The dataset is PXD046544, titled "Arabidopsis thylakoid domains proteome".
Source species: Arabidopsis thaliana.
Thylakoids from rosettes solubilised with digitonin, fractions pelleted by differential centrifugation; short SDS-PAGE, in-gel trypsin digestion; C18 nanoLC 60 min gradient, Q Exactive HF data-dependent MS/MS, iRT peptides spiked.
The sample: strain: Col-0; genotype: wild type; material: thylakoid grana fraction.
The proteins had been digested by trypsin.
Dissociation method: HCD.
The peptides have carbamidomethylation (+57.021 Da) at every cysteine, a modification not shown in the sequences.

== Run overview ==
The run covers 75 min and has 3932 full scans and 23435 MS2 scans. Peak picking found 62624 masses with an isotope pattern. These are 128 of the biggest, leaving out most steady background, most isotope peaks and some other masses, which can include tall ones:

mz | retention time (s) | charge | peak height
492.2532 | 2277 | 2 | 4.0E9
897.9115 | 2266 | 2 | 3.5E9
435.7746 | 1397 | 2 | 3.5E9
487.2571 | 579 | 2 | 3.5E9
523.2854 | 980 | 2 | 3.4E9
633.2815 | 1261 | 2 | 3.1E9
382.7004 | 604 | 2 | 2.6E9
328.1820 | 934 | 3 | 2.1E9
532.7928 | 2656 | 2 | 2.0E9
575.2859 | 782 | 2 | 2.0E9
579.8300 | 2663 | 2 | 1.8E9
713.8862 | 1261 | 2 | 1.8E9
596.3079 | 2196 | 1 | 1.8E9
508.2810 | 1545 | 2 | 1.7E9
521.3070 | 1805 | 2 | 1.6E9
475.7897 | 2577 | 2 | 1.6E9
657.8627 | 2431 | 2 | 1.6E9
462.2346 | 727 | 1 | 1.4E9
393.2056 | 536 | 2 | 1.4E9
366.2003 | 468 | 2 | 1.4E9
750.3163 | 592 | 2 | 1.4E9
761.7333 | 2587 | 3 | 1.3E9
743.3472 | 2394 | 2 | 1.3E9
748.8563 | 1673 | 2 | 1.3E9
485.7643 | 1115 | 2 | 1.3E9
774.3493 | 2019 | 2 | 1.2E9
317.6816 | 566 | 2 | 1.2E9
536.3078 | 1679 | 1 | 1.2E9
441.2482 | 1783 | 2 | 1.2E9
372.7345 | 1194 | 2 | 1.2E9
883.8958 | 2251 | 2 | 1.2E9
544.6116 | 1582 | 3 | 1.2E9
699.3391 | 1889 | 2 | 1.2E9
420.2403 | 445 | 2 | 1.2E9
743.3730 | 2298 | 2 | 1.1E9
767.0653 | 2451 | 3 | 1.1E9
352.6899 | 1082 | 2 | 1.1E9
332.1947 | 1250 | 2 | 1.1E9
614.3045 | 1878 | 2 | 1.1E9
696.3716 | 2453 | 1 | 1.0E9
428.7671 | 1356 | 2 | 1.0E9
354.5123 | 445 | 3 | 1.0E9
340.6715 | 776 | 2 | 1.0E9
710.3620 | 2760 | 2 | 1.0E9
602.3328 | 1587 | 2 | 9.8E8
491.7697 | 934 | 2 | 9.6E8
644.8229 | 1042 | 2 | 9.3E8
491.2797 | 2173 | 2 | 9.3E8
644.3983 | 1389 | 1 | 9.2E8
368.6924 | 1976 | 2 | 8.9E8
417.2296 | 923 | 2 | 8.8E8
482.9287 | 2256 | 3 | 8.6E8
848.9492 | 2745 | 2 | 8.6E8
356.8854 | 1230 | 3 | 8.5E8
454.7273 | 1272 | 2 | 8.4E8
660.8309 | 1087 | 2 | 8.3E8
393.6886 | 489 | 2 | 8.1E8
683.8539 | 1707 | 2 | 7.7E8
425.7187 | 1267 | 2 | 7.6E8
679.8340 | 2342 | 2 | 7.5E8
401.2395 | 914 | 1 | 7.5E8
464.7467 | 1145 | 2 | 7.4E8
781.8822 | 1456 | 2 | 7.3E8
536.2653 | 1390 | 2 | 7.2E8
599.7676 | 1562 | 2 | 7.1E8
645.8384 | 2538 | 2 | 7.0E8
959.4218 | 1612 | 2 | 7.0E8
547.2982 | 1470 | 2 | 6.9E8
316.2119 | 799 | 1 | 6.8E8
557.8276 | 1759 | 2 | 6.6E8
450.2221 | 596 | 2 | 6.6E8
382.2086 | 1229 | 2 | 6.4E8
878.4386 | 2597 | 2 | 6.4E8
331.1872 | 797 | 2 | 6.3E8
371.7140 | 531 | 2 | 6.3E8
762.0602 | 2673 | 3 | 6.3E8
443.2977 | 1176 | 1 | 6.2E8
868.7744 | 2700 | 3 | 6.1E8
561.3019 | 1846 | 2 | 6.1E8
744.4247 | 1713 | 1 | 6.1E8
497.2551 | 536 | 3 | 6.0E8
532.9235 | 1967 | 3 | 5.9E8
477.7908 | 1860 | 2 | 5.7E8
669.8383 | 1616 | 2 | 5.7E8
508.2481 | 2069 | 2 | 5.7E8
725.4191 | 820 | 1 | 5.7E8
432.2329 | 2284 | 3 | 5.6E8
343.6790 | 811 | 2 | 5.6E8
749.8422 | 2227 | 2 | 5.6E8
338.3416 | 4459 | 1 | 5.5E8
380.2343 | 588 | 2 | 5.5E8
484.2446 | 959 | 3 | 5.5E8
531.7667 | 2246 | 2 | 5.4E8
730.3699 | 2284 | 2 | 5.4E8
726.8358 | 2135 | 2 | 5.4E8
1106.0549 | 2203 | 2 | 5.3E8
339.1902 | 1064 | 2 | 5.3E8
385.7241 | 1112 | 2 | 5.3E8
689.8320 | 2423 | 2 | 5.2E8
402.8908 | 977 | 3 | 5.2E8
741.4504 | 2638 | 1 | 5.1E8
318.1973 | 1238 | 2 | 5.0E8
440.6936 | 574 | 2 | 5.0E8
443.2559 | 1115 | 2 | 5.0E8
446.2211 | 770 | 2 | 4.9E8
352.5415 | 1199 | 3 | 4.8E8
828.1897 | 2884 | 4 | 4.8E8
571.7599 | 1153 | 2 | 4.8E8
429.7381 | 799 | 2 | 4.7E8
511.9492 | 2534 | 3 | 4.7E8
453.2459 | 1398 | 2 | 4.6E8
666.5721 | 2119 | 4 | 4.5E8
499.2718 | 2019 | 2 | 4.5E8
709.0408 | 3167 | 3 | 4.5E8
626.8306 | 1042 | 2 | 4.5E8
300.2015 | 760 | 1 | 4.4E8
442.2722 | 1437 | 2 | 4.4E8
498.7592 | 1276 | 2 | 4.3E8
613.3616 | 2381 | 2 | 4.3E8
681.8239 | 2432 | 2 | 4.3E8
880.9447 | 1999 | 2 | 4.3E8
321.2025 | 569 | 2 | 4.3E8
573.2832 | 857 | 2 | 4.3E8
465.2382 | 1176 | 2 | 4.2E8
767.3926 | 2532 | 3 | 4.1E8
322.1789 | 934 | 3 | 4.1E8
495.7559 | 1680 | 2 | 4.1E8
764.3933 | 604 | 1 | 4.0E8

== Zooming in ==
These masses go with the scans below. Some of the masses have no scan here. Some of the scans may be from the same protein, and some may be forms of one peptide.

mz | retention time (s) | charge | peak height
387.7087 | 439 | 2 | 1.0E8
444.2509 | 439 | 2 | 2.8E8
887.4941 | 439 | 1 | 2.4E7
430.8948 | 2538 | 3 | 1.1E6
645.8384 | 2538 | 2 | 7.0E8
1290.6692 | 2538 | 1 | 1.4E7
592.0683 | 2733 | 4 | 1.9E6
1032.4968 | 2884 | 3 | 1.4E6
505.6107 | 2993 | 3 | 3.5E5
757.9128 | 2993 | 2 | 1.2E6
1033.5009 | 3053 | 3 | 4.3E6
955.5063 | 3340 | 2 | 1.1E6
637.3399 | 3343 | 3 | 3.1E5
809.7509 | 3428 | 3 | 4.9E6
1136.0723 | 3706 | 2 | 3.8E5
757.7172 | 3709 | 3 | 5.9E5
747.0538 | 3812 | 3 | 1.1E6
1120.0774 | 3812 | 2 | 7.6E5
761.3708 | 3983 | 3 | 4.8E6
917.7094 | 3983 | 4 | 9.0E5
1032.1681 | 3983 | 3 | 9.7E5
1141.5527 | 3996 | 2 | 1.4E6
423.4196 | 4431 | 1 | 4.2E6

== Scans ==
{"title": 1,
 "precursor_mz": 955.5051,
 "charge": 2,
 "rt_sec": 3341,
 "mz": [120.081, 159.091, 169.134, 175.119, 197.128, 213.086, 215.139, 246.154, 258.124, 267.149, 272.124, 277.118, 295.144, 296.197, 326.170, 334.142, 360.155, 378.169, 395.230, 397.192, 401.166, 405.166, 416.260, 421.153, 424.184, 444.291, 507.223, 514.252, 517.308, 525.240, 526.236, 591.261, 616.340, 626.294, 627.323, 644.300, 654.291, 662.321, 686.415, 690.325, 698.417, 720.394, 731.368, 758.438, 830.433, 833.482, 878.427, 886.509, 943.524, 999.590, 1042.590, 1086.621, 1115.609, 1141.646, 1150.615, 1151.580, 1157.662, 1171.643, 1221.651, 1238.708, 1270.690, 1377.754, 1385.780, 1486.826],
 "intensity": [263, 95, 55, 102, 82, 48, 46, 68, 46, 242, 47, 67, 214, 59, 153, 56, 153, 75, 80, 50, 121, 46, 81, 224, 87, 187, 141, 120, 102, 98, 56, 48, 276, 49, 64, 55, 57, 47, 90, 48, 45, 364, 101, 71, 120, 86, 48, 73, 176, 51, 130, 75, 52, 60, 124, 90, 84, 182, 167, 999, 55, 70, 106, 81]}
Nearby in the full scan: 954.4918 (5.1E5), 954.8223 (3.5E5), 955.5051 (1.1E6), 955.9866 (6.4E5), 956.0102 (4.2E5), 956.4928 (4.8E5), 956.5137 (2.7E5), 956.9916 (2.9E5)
Match: FFETFPVVLVDGDGIVR
Reliability: 99%
Source protein: Photosystem II CP47 reaction center protein (psbB, P56777)
Labelled peaks: immonium F = 120.08, internal-PV-CO = 169.13, y1 = 175.12, internal-PV = 197.13, a2 = 267.15, internal-VDG = 272.12, internal-FE = 277.12, b2 = 295.14, internal-PVV = 296.20, b3 = 424.18, y4 = 444.29, b4-H2O = 507.22, b4 = 525.24, y6 = 616.34, b5-H2O = 654.29, y7 = 731.37, y8 = 830.43, y9 = 943.52, y10 = 1042.59, y11 = 1141.65, y12 = 1238.71, y13 = 1385.78, y14 = 1486.83

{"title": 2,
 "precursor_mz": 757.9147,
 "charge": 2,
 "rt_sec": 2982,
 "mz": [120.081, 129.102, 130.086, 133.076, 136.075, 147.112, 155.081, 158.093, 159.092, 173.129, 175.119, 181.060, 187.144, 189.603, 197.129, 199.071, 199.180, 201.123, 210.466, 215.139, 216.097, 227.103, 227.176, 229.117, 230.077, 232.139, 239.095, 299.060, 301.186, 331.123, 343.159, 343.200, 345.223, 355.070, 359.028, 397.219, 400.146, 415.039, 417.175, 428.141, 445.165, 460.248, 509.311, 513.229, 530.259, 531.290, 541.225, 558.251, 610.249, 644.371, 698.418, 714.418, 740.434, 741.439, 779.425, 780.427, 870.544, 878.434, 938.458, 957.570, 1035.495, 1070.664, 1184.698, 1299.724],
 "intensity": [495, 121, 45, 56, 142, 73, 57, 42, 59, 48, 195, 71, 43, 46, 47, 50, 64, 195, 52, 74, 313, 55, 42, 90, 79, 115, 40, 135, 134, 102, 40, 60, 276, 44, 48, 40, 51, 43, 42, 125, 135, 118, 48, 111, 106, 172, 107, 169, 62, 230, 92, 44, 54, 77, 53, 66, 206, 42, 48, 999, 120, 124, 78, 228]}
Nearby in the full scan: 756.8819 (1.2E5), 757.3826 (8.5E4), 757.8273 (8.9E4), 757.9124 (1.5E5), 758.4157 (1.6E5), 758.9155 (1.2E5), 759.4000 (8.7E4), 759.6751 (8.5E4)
Match: SQDNISIIIADLGR
Reliability: 99%
Source protein: Protein phosphatase 2C 57 (PPH1, P49599)
Labelled peaks: y1-NH3 = 158.09, internal-IS-CO = 173.13, y1 = 175.12, b2-NH3 = 199.07, internal-II-CO = 199.18, internal-IS = 201.12, b2 = 216.10, internal-II = 227.18, internal-DL = 229.12, internal-DN = 230.08, y2 = 232.14, b3 = 331.12, internal-DNI = 343.16, y3 = 345.22, a4 = 417.18, b4-NH3 = 428.14, b4 = 445.17, y4 = 460.25, a5 = 530.26, y5 = 531.29, b5-NH3 = 541.23, b5 = 558.25, y6 = 644.37, y7-NH3 = 740.43, y8 = 870.54, y9 = 957.57, y10 = 1070.66, y11 = 1184.70, y12 = 1299.72

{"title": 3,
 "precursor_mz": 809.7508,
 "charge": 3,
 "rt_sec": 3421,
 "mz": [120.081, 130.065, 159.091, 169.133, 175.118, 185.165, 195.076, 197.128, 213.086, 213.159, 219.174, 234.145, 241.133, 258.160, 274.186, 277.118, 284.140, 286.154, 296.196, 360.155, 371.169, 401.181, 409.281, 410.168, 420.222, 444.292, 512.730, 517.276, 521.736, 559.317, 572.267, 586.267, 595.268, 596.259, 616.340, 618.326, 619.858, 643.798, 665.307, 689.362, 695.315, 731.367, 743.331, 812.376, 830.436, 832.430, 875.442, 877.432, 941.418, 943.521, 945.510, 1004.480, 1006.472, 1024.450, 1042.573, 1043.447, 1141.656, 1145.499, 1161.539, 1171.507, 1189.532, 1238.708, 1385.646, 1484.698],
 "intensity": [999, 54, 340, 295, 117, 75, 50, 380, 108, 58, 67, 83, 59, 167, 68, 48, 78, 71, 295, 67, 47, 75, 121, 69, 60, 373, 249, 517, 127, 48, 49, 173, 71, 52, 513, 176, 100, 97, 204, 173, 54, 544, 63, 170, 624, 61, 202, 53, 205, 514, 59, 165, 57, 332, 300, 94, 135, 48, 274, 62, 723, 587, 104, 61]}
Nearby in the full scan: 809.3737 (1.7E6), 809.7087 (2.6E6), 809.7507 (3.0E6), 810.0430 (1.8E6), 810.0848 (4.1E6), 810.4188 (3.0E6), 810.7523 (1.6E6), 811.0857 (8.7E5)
Relative to scan 1, the neutral mass is about 517.23 Da heavier. The peaks in common include that scan's y1, y4, y6, y7, y8, y9, y11 and y12. Moved by the same mass: scan 1's b2 to 812.38 (b6 here), b3 to 941.42 (b7 here).
Match: RM[+31.9898]PTFFETFPVVLVDGDGIVR
Reliability: 80%
Not ruled out: something unlisted [20%]
Source protein: Photosystem II CP47 reaction center protein (psbB, P56777), if the peptide is right
Labelled peaks: immonium F = 120.08, internal-PV-CO = 169.13, y1 = 175.12, internal-VL-CO = 185.17, internal-PV = 197.13, internal-VL = 213.16, y2 = 274.19, internal-FE = 277.12, internal-PVV = 296.20, internal-PVVL = 409.28, y4 = 444.29, b8-H2O²⁺ = 512.73, b8²⁺ = 521.74, y5 = 559.32, b9-H2O²⁺ = 586.27, b9²⁺ = 595.27, y6 = 616.34, y12²⁺ = 619.86, b10²⁺ = 643.80, b5 = 665.31, y7 = 731.37, b6 = 812.38, y8 = 830.44, b7 = 941.42, y9 = 943.52, b8-H2O = 1024.45, y11 = 1141.66, a9 = 1161.54, b9 = 1189.53, y12 = 1238.71, b11 = 1385.65

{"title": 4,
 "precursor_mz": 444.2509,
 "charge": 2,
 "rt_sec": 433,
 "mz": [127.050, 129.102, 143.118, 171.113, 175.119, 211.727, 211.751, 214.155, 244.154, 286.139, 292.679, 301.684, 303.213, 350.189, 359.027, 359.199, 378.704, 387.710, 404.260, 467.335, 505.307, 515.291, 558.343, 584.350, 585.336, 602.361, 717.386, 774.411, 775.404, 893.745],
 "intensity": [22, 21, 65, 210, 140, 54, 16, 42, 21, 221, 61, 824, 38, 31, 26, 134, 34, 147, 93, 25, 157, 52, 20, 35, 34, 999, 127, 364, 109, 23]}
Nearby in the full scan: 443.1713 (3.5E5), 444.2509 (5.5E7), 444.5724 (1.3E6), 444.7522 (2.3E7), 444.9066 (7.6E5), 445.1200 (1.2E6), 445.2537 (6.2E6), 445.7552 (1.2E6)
Match: LGDPTTKR
Reliability: 85%
Not ruled out: LGDPTTRK [15%]
Source protein: Photosystem II CP47 reaction center protein (psbB, P56777)
Labelled peaks, assuming the first: a2 = 143.12, b2 = 171.11, y1 = 175.12, y4-H2O²⁺ = 244.15, b3 = 286.14, y5-H2O²⁺ = 292.68, y5²⁺ = 301.68, y2 = 303.21, y6-H2O²⁺ = 350.19, y6²⁺ = 359.20, y7-H2O²⁺ = 378.70, y7²⁺ = 387.71, y3 = 404.26, y4 = 505.31, y5-H2O = 584.35, y5-NH3 = 585.34, y5 = 602.36, y6 = 717.39, y7 = 774.41

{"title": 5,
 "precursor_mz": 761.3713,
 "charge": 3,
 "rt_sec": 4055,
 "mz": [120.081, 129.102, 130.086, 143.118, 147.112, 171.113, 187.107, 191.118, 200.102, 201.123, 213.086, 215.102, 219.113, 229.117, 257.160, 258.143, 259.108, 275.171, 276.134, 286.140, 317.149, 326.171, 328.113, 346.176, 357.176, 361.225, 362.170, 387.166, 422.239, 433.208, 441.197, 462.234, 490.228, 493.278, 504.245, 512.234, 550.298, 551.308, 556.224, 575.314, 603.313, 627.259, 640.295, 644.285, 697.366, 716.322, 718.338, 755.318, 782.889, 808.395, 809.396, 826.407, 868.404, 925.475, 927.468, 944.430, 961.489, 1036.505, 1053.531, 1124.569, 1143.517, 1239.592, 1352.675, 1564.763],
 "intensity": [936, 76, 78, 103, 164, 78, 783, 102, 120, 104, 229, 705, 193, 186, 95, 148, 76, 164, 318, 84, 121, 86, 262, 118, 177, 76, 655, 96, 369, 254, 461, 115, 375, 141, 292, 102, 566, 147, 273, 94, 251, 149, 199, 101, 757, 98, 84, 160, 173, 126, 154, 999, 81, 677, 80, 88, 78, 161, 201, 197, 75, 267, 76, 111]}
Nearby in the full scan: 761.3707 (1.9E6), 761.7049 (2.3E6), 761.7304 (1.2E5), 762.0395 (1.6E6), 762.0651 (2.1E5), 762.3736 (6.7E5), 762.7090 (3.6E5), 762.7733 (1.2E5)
Match: DVFAGIDPDLDAQVEFGAFQK
Reliability: 99%
Source protein: Photosystem II CP47 reaction center protein (psbB, P56777)
Labelled peaks: immonium F = 120.08, y1-H2O = 129.10, y1-NH3 = 130.09, internal-GI-CO = 143.12, y1 = 147.11, internal-GI = 171.11, a2 = 187.11, internal-FA-CO = 191.12, internal-AQ = 200.10, internal-ID-CO = 201.12, internal-DP = 213.09, b2 = 215.10, internal-FA = 219.11, internal-ID = 229.12, y2-H2O = 257.16, y2-NH3 = 258.14, y2 = 275.17, internal-FQ = 276.13, internal-GID = 286.14, internal-IDP = 326.17, internal-DPD = 328.11, internal-QVE = 357.18, b3 = 362.17, y3 = 422.24, b4 = 433.21, internal-IDPD = 441.20, a5 = 462.23, b5 = 490.23, y4 = 493.28, internal-QVEF = 504.25, internal-PDLDA = 512.23, y5 = 550.30, a6 = 575.31, b6 = 603.31, internal-PDLDAQ = 640.30, y6 = 697.37, b7 = 718.34, y14²⁺ = 782.89, y7-H2O = 808.40, y7 = 826.41, y8 = 925.48, y9-NH3 = 1036.51, y9 = 1053.53, y10 = 1124.57, y11 = 1239.59, y12 = 1352.68, y14 = 1564.76

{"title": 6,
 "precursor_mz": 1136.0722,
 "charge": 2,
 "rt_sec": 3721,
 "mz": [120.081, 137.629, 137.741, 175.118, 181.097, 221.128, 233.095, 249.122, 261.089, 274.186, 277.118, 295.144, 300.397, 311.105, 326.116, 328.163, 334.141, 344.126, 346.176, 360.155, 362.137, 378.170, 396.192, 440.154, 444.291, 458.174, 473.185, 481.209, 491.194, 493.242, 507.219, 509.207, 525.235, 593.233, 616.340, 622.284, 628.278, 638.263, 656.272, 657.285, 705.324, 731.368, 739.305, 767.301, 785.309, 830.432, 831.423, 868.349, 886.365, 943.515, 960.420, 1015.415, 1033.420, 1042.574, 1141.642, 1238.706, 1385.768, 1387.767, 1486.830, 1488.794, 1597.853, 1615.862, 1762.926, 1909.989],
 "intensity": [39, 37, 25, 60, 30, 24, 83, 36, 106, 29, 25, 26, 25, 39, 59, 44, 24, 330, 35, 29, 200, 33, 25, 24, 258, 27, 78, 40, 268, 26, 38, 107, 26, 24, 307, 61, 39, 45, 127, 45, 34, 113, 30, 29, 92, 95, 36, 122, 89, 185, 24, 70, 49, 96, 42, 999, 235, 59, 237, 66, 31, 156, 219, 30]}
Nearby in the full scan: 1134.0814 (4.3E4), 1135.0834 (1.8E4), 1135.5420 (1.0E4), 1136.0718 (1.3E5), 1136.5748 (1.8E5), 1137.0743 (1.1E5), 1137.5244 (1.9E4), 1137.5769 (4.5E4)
Against scan 1, the neutral mass is about 361.13 Da heavier. Recurring here: that scan's y7, y8, y9, y10, y11, y12, y13 and y14. Moved by the same mass: that scan's b2 to 656.27 (b5 here), b3 to 785.31 (b6 here), b4 to 886.37 (b7 here).
Match: M[+31.9898]PTFFETFPVVLVDGDGIVR
Reliability: 85%
Not ruled out: something unlisted [15%]
Source protein: Photosystem II CP47 reaction center protein (psbB, P56777)
Labelled peaks: immonium F = 120.08, y1 = 175.12, internal-TF-CO = 221.13, a2 = 233.10, internal-TF = 249.12, b2 = 261.09, y2 = 274.19, internal-FE = 277.12, internal-FF = 295.14, internal-PTF-H2O = 328.16, a3 = 334.14, b3-H2O = 344.13, internal-PTF = 346.18, b3 = 362.14, internal-TFF = 396.19, y4 = 444.29, a4 = 481.21, b4-H2O = 491.19, internal-PTFF = 493.24, b4 = 509.21, internal-TFFE = 525.24, y6 = 616.34, internal-PTFFE = 622.28, a5 = 628.28, b5-H2O = 638.26, b5 = 656.27, y7 = 731.37, b6-H2O = 767.30, b6 = 785.31, y8 = 830.43, b7-H2O = 868.35, b7 = 886.37, y9 = 943.52, b8-H2O = 1015.42, b8 = 1033.42, y10 = 1042.57, y11 = 1141.64, y12 = 1238.71, y13 = 1385.77, y14 = 1486.83, y15-H2O = 1597.85, y15 = 1615.86, y16 = 1762.93, y17 = 1909.99

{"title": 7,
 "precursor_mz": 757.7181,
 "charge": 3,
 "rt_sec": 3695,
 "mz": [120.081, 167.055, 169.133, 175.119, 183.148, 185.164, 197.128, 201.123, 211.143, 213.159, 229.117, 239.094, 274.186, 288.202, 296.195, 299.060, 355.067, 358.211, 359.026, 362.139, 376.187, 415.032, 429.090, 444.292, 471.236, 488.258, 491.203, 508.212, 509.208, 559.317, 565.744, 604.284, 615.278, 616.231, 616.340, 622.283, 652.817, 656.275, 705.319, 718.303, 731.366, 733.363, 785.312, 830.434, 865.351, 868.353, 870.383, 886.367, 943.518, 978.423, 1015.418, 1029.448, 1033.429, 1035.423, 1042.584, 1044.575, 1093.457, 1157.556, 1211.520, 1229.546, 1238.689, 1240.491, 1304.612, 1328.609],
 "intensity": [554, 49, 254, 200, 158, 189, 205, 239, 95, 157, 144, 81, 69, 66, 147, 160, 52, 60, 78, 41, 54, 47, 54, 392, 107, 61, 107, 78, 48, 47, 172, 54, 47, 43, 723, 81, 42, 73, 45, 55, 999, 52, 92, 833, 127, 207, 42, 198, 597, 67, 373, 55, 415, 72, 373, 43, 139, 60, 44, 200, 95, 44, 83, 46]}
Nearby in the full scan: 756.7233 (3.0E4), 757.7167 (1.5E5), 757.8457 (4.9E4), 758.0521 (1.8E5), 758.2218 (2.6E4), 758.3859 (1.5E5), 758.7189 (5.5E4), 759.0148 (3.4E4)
The same neutral mass as scan 6, at another charge and at about the same time. A modification may sit on another residue here, which would move the fragments between the two sites. Recurring here: scan 6's y1, y2, y4, y6, y7, y8, y9 and y10.
Match: M[+15.9949]P[+15.9949]TFFETFPVVLVDGDGIVR
Reliability: 70%
Not ruled out: something unlisted [30%]
Source protein: Photosystem II CP47 reaction center protein (psbB, P56777), if the peptide is right
Labelled peaks: immonium F = 120.08, internal-PV-CO = 169.13, y1 = 175.12, internal-VL-CO = 185.16, internal-PV = 197.13, internal-VL = 213.16, y2 = 274.19, internal-PVV = 296.20, b3 = 362.14, y4 = 444.29, b4 = 509.21, y5 = 559.32, y6 = 616.34, b5 = 656.28, y7 = 731.37, b6 = 785.31, y8 = 830.43, b7-H2O = 868.35, b7 = 886.37, y9 = 943.52, b8-H2O = 1015.42, b8 = 1033.43, y10 = 1042.58, b10 = 1229.55, b11 = 1328.61

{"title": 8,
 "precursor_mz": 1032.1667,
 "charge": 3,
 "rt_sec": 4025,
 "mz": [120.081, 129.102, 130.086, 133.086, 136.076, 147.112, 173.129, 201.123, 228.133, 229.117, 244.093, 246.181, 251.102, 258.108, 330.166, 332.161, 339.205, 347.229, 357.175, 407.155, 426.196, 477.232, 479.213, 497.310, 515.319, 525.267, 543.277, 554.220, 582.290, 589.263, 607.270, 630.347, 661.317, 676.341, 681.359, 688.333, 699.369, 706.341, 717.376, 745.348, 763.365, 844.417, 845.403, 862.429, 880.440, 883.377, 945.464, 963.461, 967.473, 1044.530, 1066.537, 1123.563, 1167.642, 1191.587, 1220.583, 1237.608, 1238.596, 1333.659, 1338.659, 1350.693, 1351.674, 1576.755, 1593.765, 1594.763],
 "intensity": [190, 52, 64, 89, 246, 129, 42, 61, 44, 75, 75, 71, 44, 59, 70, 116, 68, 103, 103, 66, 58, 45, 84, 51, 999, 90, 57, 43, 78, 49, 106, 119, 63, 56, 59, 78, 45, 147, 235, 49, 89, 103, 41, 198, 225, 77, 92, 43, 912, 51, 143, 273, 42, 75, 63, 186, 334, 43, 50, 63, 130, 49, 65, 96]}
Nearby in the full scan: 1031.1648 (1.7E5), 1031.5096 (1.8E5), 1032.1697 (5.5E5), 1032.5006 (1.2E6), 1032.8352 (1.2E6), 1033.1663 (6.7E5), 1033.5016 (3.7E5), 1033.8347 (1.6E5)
Match: YSVEQVGVTVEFYGGELNGVSYSDPATVK
Reliability: 99%
Source protein: Photosystem II CP47 reaction center protein (psbB, P56777)
Labelled peaks: immonium F = 120.08, y1-H2O = 129.10, y1-NH3 = 130.09, immonium Y = 136.08, y1 = 147.11, y4-NH3²⁺ = 201.12, internal-QV = 228.13, internal-VE = 229.12, internal-GGE = 244.09, y2 = 246.18, b2 = 251.10, internal-EQ = 258.11, internal-TVE = 330.17, b3-H2O = 332.16, y3 = 347.23, internal-VEQ = 357.18, internal-YGGE = 407.16, internal-TVEF = 477.23, b4 = 479.21, y5-H2O = 497.31, y5 = 515.32, y10-NH3²⁺ = 525.27, b5-H2O = 589.26, b5 = 607.27, y6 = 630.35, b6-H2O = 688.33, y7-H2O = 699.37, b6 = 706.34, y7 = 717.38, b7-H2O = 745.35, b7 = 763.37, b8-H2O = 844.42, b8-NH3 = 845.40, b8 = 862.43, y8 = 880.44, b9-H2O = 945.46, y9 = 967.47, b10-H2O = 1044.53, y10 = 1066.54, y11 = 1123.56, b11 = 1191.59, y12-NH3 = 1220.58, y12 = 1237.61, y13-NH3 = 1333.66, b12 = 1338.66, y13 = 1350.69, y16-NH3 = 1576.76, y16 = 1593.77, y16 iso1 = 1594.76

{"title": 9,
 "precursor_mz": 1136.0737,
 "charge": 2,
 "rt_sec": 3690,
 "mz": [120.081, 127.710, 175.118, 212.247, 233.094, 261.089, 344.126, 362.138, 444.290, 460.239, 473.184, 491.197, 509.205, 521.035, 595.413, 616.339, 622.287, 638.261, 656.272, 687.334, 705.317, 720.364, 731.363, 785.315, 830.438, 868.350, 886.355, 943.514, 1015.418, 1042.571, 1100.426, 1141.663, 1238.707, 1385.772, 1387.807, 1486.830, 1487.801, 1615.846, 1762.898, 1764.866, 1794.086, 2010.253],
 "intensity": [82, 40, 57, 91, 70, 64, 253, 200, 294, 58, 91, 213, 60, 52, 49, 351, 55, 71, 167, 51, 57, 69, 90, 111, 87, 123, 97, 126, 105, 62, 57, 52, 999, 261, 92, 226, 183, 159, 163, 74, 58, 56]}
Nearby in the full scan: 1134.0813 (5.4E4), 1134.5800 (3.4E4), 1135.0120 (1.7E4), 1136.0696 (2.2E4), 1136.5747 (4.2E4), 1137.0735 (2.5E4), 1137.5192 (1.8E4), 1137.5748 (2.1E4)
Same precursor as scan 6. A modification may sit on another residue here, which would move the fragments between the two sites. The peaks in common include scan 6's y8, y9, y10, y11, y12, y13, y14 and y15.
Match: M[+15.9949]P[+15.9949]TFFETFPVVLVDGDGIVR
Reliability: 90%
Source protein: Photosystem II CP47 reaction center protein (psbB, P56777)
Labelled peaks: immonium F = 120.08, y1 = 175.12, a2 = 233.09, b2 = 261.09, b3-H2O = 344.13, b3 = 362.14, y4 = 444.29, b4-H2O = 491.20, b4 = 509.21, y6 = 616.34, b5-H2O = 638.26, b5 = 656.27, y7 = 731.36, b6 = 785.32, y8 = 830.44, b7-H2O = 868.35, b7 = 886.36, y9 = 943.51, b8-H2O = 1015.42, y10 = 1042.57, y11 = 1141.66, y12 = 1238.71, y13 = 1385.77, y14 = 1486.83, y15 = 1615.85

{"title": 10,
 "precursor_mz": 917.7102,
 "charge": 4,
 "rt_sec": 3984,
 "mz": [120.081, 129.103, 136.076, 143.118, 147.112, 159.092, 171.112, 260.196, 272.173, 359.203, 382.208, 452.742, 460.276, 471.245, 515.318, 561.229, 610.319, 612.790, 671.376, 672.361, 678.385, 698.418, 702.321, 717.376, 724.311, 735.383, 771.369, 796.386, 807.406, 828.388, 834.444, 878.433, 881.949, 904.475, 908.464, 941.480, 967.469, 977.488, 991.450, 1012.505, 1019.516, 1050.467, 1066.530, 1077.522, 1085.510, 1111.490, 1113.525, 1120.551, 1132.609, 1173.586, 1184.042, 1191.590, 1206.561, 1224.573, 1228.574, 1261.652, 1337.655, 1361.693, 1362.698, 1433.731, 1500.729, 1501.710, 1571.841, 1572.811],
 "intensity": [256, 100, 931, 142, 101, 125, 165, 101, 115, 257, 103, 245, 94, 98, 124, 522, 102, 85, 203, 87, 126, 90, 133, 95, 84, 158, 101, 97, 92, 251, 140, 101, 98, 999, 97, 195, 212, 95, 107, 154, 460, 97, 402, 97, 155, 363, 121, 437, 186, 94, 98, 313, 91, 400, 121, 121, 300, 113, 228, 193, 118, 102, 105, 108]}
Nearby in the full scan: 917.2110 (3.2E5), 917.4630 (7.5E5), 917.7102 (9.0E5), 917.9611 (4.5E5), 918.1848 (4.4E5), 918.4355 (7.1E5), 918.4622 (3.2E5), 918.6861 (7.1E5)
Match: RAESKYSVEQVGVTVEFYGGELNGVSYSDPATVK selected as M+2
Reliability: 55%
Not ruled out: something unlisted [45%]
Source protein: Photosystem II CP47 reaction center protein (psbB, P56777), if the peptide is right
Labelled peaks: immonium F = 120.08, y1-H2O = 129.10, immonium Y = 136.08, y1 = 147.11, y5 = 515.32, y7 = 717.38, b6 = 735.38, b16²⁺ = 881.95, y9 = 967.47, y10 = 1066.53, b13 = 1433.73

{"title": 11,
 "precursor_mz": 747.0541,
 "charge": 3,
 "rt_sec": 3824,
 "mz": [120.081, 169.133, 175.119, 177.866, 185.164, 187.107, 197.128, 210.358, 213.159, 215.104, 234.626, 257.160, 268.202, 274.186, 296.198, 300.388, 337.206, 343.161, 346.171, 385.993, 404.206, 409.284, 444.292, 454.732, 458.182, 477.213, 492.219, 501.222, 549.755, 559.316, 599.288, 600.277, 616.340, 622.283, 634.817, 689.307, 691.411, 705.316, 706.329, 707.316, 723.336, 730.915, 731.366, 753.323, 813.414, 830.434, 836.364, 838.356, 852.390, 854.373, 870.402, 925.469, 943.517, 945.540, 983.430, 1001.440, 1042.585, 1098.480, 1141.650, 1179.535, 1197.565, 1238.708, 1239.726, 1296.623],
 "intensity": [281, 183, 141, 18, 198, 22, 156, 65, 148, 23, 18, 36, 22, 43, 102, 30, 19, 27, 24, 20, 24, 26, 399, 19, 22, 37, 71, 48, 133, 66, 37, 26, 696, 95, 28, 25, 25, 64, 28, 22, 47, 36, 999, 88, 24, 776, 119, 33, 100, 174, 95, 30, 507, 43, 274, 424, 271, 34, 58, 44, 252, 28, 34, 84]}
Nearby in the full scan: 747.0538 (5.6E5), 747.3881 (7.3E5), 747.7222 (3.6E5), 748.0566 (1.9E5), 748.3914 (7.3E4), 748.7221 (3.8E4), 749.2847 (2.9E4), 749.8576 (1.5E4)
Compared with scan 6, this peptide measures about 31.99 Da lighter. The peaks in common include that scan's y4, y6, y7, y8, y9, y10, y11 and y12. Moved by the same mass: that scan's b4 to 477.21, b6 to 753.32, b7 to 854.37, b8 to 1001.44.
Match: MPTFFETFPVVLVDGDGIVR
Reliability: 98%
Source protein: Photosystem II CP47 reaction center protein (psbB, P56777)
Labelled peaks: immonium F = 120.08, internal-PV-CO = 169.13, y1 = 175.12, internal-VL-CO = 185.16, internal-PV = 197.13, internal-VL = 213.16, y2-NH3 = 257.16, y2 = 274.19, internal-PVV = 296.20, internal-GDGI = 343.16, y4 = 444.29, b4 = 477.21, y5 = 559.32, y6 = 616.34, internal-PTFFE = 622.28, internal-PTFFET = 723.34, y7 = 731.37, b6 = 753.32, y8-NH3 = 813.41, y8 = 830.43, b7-H2O = 836.36, b7 = 854.37, y9 = 943.52, b8-H2O = 983.43, b8 = 1001.44, y10 = 1042.59, b9 = 1098.48, y11 = 1141.65, b10 = 1197.57, y12 = 1238.71, b11 = 1296.62

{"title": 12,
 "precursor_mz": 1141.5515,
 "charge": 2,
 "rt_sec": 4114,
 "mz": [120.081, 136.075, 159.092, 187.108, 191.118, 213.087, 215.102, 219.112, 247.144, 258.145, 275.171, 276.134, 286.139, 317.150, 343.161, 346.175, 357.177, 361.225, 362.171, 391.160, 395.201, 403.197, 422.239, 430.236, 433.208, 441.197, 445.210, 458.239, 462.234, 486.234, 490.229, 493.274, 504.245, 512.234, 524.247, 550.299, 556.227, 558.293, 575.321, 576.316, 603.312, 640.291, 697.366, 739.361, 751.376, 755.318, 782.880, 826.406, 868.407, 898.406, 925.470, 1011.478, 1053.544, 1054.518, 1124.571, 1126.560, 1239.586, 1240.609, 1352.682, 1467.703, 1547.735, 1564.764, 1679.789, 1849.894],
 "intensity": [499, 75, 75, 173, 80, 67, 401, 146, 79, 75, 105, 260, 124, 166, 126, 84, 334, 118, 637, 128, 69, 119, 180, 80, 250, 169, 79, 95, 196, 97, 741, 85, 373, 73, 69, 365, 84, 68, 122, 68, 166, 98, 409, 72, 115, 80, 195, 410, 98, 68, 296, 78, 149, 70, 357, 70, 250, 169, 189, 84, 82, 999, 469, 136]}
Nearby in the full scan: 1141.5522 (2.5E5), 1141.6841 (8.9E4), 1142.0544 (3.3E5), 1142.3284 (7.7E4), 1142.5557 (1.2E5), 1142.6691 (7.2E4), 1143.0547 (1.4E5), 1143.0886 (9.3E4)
Same neutral mass as scan 5, at another charge. Recurring here: that scan's y7, y8, y9, y10, y11, y12, y14 and y14²⁺.
Match: DVFAGIDPDLDAQVEFGAFQK
Reliability: 99%
Source protein: Photosystem II CP47 reaction center protein (psbB, P56777)
Labelled peaks: immonium F = 120.08, a2 = 187.11, internal-FA-CO = 191.12, internal-DP = 213.09, b2 = 215.10, internal-FA = 219.11, internal-VF = 247.14, y2-NH3 = 258.15, y2 = 275.17, internal-FQ = 276.13, internal-GID = 286.14, internal-QVE = 357.18, b3 = 362.17, y3 = 422.24, b4 = 433.21, internal-IDPD = 441.20, a5 = 462.23, b5 = 490.23, y4 = 493.27, internal-QVEF = 504.25, internal-PDLDA = 512.23, y5 = 550.30, a6 = 575.32, b6 = 603.31, internal-PDLDAQ = 640.29, y6 = 697.37, y14²⁺ = 782.88, y7 = 826.41, y8 = 925.47, y9 = 1053.54, y10 = 1124.57, y11 = 1239.59, y12 = 1352.68, y13 = 1467.70, y14-NH3 = 1547.74, y14 = 1564.76, y15 = 1679.79, y17 = 1849.89

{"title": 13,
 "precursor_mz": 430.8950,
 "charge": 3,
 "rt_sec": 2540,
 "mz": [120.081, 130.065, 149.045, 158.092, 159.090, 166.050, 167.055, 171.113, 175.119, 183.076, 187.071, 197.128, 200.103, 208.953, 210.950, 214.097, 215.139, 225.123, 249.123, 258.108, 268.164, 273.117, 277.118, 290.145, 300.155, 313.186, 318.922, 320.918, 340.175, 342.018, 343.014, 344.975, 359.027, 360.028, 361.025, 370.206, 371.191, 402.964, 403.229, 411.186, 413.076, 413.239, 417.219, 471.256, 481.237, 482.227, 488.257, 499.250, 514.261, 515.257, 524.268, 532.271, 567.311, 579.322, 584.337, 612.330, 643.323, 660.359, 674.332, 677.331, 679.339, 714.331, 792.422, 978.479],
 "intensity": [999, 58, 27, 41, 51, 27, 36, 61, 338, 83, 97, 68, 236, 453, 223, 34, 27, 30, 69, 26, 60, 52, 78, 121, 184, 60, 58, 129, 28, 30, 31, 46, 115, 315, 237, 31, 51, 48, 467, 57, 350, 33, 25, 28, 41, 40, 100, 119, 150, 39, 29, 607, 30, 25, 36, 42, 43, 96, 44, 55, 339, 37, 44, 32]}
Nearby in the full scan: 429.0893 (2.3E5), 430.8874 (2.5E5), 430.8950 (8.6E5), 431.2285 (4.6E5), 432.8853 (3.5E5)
Match: AQLGEIFELDR
Reliability: 99%
Source protein: Photosystem II CP47 reaction center protein (psbB, P56777)
Labelled peaks: immonium F = 120.08, y1-NH3 = 158.09, internal-LG = 171.11, y1 = 175.12, b2-NH3 = 183.08, internal-GE = 187.07, b2 = 200.10, internal-FE-CO = 249.12, y2-NH3 = 273.12, internal-FE = 277.12, y2 = 290.15, internal-LGE = 300.16, b3 = 313.19, y5²⁺ = 340.18, b4 = 370.21, y3 = 403.23, internal-LGEI = 413.24, a5 = 471.26, b5-H2O = 481.24, b5-NH3 = 482.23, b5 = 499.25, y4-H2O = 514.26, y4 = 532.27, a6 = 584.34, b6 = 612.33, y5 = 679.34, y6 = 792.42, y8 = 978.48

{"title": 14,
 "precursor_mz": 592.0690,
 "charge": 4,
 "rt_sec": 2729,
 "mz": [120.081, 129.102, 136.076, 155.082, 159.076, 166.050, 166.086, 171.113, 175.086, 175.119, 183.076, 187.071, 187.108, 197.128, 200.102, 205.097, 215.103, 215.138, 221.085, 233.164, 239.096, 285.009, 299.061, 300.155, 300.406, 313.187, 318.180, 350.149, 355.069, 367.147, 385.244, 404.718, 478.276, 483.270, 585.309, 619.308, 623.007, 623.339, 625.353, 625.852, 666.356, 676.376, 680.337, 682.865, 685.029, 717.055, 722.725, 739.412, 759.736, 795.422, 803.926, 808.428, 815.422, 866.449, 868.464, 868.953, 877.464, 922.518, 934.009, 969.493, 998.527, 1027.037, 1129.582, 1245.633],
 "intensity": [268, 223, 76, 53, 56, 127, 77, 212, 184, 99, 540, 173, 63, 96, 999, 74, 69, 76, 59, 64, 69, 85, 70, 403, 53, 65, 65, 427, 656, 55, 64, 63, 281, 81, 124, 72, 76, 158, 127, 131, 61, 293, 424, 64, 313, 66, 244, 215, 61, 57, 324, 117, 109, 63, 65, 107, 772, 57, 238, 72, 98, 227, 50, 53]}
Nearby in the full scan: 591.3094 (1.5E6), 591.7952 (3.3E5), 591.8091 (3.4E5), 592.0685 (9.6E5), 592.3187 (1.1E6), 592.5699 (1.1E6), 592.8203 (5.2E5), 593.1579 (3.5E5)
Relative to scan 13, this peptide measures about 1074.58 Da heavier. Recurring here: scan 13's b2, b3 and y1. Moved by the same mass, divided by the ion's charge: scan 13's y5²⁺ to 877.46 (y15²⁺ here).
Match: AQLGEIFELDRATLKSDGVFR
Reliability: 99%
Source protein: Photosystem II CP47 reaction center protein (psbB, P56777)
Labelled peaks: immonium F = 120.08, internal-GE-CO = 159.08, internal-LG = 171.11, y1 = 175.12, b2-NH3 = 183.08, internal-GE = 187.07, internal-TL-H2O = 197.13, b2 = 200.10, internal-TL = 215.14, internal-LGE = 300.16, b3 = 313.19, y7²⁺ = 404.72, y4 = 478.28, y15³⁺ = 585.31, y16³⁺ = 623.01, y16³⁺ iso1 = 623.34, y11²⁺ = 625.35, y11²⁺ iso1 = 625.85, y6 = 680.34, y12²⁺ = 682.87, y18³⁺ = 685.03, y19³⁺ = 722.73, y13²⁺ = 739.41, y14-NH3²⁺ = 795.42, y14²⁺ = 803.93, y7 = 808.43, y15-H2O²⁺ = 868.46, y15-NH3²⁺ = 868.95, y15²⁺ = 877.46, y16²⁺ = 934.01, y17²⁺ = 998.53, y18²⁺ = 1027.04

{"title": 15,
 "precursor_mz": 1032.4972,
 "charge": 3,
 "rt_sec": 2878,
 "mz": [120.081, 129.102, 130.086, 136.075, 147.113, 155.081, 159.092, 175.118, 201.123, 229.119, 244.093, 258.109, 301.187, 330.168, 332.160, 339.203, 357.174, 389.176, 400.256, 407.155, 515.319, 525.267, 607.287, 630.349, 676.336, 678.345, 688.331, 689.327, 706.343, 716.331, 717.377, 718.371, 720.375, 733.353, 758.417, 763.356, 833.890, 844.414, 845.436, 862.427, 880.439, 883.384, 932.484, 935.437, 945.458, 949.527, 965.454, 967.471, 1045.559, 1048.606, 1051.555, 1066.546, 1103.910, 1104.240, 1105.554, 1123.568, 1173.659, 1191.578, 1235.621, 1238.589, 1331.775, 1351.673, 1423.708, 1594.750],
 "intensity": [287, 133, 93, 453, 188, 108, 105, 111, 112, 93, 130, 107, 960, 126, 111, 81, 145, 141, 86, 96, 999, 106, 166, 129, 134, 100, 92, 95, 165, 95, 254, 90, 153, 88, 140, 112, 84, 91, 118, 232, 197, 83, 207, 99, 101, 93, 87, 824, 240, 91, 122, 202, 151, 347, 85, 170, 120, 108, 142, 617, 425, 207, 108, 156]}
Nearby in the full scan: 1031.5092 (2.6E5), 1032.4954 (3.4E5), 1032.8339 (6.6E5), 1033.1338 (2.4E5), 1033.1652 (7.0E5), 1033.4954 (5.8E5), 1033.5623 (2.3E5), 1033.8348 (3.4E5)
Compared with scan 8, this peptide measures about 0.99 Da heavier. The peaks in common include that scan's y1, y5, y6, y7, y8, y9, y10 and y11. Moved by the same mass: that scan's y12 to 1238.59, y13 to 1351.67, y16 to 1594.75.
Match: YSVEQVGVTVEFYGGELN[+0.9840]GVSYSDPATVK
Reliability: 99%
Source protein: Photosystem II CP47 reaction center protein (psbB, P56777)
Labelled peaks: immonium F = 120.08, y1-H2O = 129.10, y1-NH3 = 130.09, immonium Y = 136.08, y1 = 147.11, y4-NH3²⁺ = 201.12, internal-VE = 229.12, internal-GGE = 244.09, internal-EQ = 258.11, internal-TVE = 330.17, b3-H2O = 332.16, internal-VEQ = 357.17, y4-H2O = 400.26, internal-YGGE = 407.16, y5 = 515.32, y10-NH3²⁺ = 525.27, y6 = 630.35, y13²⁺ = 676.34, a6 = 678.35, b6-H2O = 688.33, b6-NH3 = 689.33, b6 = 706.34, y7 = 717.38, b7 = 763.36, b8-H2O = 844.41, b8 = 862.43, y8 = 880.44, b9-H2O = 945.46, y9 = 967.47, y10 = 1066.55, y11-H2O = 1105.55, y11 = 1123.57, b11 = 1191.58, y12 = 1238.59, y13 = 1351.67, y16 = 1594.75

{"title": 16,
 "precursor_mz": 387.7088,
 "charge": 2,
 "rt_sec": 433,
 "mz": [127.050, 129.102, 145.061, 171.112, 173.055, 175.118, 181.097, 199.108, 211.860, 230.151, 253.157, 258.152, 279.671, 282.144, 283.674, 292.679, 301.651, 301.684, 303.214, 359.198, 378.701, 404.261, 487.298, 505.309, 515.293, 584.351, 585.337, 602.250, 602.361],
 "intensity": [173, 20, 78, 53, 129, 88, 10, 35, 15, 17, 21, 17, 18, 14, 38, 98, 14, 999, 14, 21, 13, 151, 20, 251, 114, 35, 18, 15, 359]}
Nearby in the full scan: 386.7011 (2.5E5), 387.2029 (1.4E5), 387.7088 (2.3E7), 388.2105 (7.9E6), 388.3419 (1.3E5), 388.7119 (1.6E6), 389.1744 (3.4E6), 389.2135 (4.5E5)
Against scan 4, this peptide measures about 113.08 Da lighter. The two peak together, so the shorter may have broken off the longer in the ion source. Recurring here: scan 4's y1, y2, y3, y4, y5, y5²⁺ and y6²⁺. Moved by the same mass: scan 4's b3 to 173.06 (b2 here).
Match: GDPTTKR
Reliability: 99%
Source protein: Photosystem II CP47 reaction center protein (psbB, P56777)
Labelled peaks: a2 = 145.06, internal-PT-CO = 171.11, b2 = 173.06, y1 = 175.12, internal-PT-H2O = 181.10, internal-PT = 199.11, internal-TK = 230.15, y4²⁺ = 253.16, y5-H2O²⁺ = 292.68, y5²⁺ = 301.68, y2 = 303.21, y6²⁺ = 359.20, p-H2O²⁺ = 378.70, y3 = 404.26, y4-H2O = 487.30, y4 = 505.31, y5-H2O = 584.35, y5-NH3 = 585.34, y5 = 602.36

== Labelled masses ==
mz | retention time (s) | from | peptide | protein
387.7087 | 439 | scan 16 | GDPTTKR | psbB
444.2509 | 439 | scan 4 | LGDPTTKR | psbB
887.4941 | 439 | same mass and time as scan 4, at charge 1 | LGDPTTKR | psbB
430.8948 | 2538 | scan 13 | AQLGEIFELDR | psbB
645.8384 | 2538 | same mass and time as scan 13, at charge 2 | AQLGEIFELDR | psbB
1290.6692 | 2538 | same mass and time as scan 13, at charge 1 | AQLGEIFELDR | psbB
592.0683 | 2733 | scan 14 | AQLGEIFELDRATLKSDGVFR | psbB
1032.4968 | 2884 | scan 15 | YSVEQVGVTVEFYGGELN[+0.9840]GVSYSDPATVK | psbB
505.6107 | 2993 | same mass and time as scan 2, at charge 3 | SQDNISIIIADLGR | PPH1
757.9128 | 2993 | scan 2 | SQDNISIIIADLGR | PPH1
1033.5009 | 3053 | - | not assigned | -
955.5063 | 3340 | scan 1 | FFETFPVVLVDGDGIVR | psbB
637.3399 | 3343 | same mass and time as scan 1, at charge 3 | FFETFPVVLVDGDGIVR | psbB
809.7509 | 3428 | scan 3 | RM[+31.9898]PTFFETFPVVLVDGDGIVR (uncertain) | psbB, if the peptide is right
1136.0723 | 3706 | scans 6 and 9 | M[+15.9949]P[+15.9949]TFFETFPVVLVDGDGIVR | psbB
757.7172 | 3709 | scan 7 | M[+15.9949]P[+15.9949]TFFETFPVVLVDGDGIVR (uncertain) | psbB, if the peptide is right
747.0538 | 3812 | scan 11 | MPTFFETFPVVLVDGDGIVR | psbB
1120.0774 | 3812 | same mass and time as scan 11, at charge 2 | MPTFFETFPVVLVDGDGIVR | psbB
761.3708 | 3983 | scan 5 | DVFAGIDPDLDAQVEFGAFQK | psbB
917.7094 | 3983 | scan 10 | RAESKYSVEQVGVTVEFYGGELNGVSYSDPATVK selected as M+2 (uncertain) | psbB, if the peptide is right
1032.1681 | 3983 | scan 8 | YSVEQVGVTVEFYGGELNGVSYSDPATVK | psbB
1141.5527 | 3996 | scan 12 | DVFAGIDPDLDAQVEFGAFQK | psbB
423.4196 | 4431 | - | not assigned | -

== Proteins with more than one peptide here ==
- Scans 1, 4, 5, 6, 8, 9, 11, 12, 13, 14, 15 and 16: 8 peptides of Photosystem II CP47 reaction center protein (psbB, P56777). These scans cover residues 359-378, 390-418, 424-444 and 477-505 of its 508 residues. Scans 3, 7 and 10 may belong here too.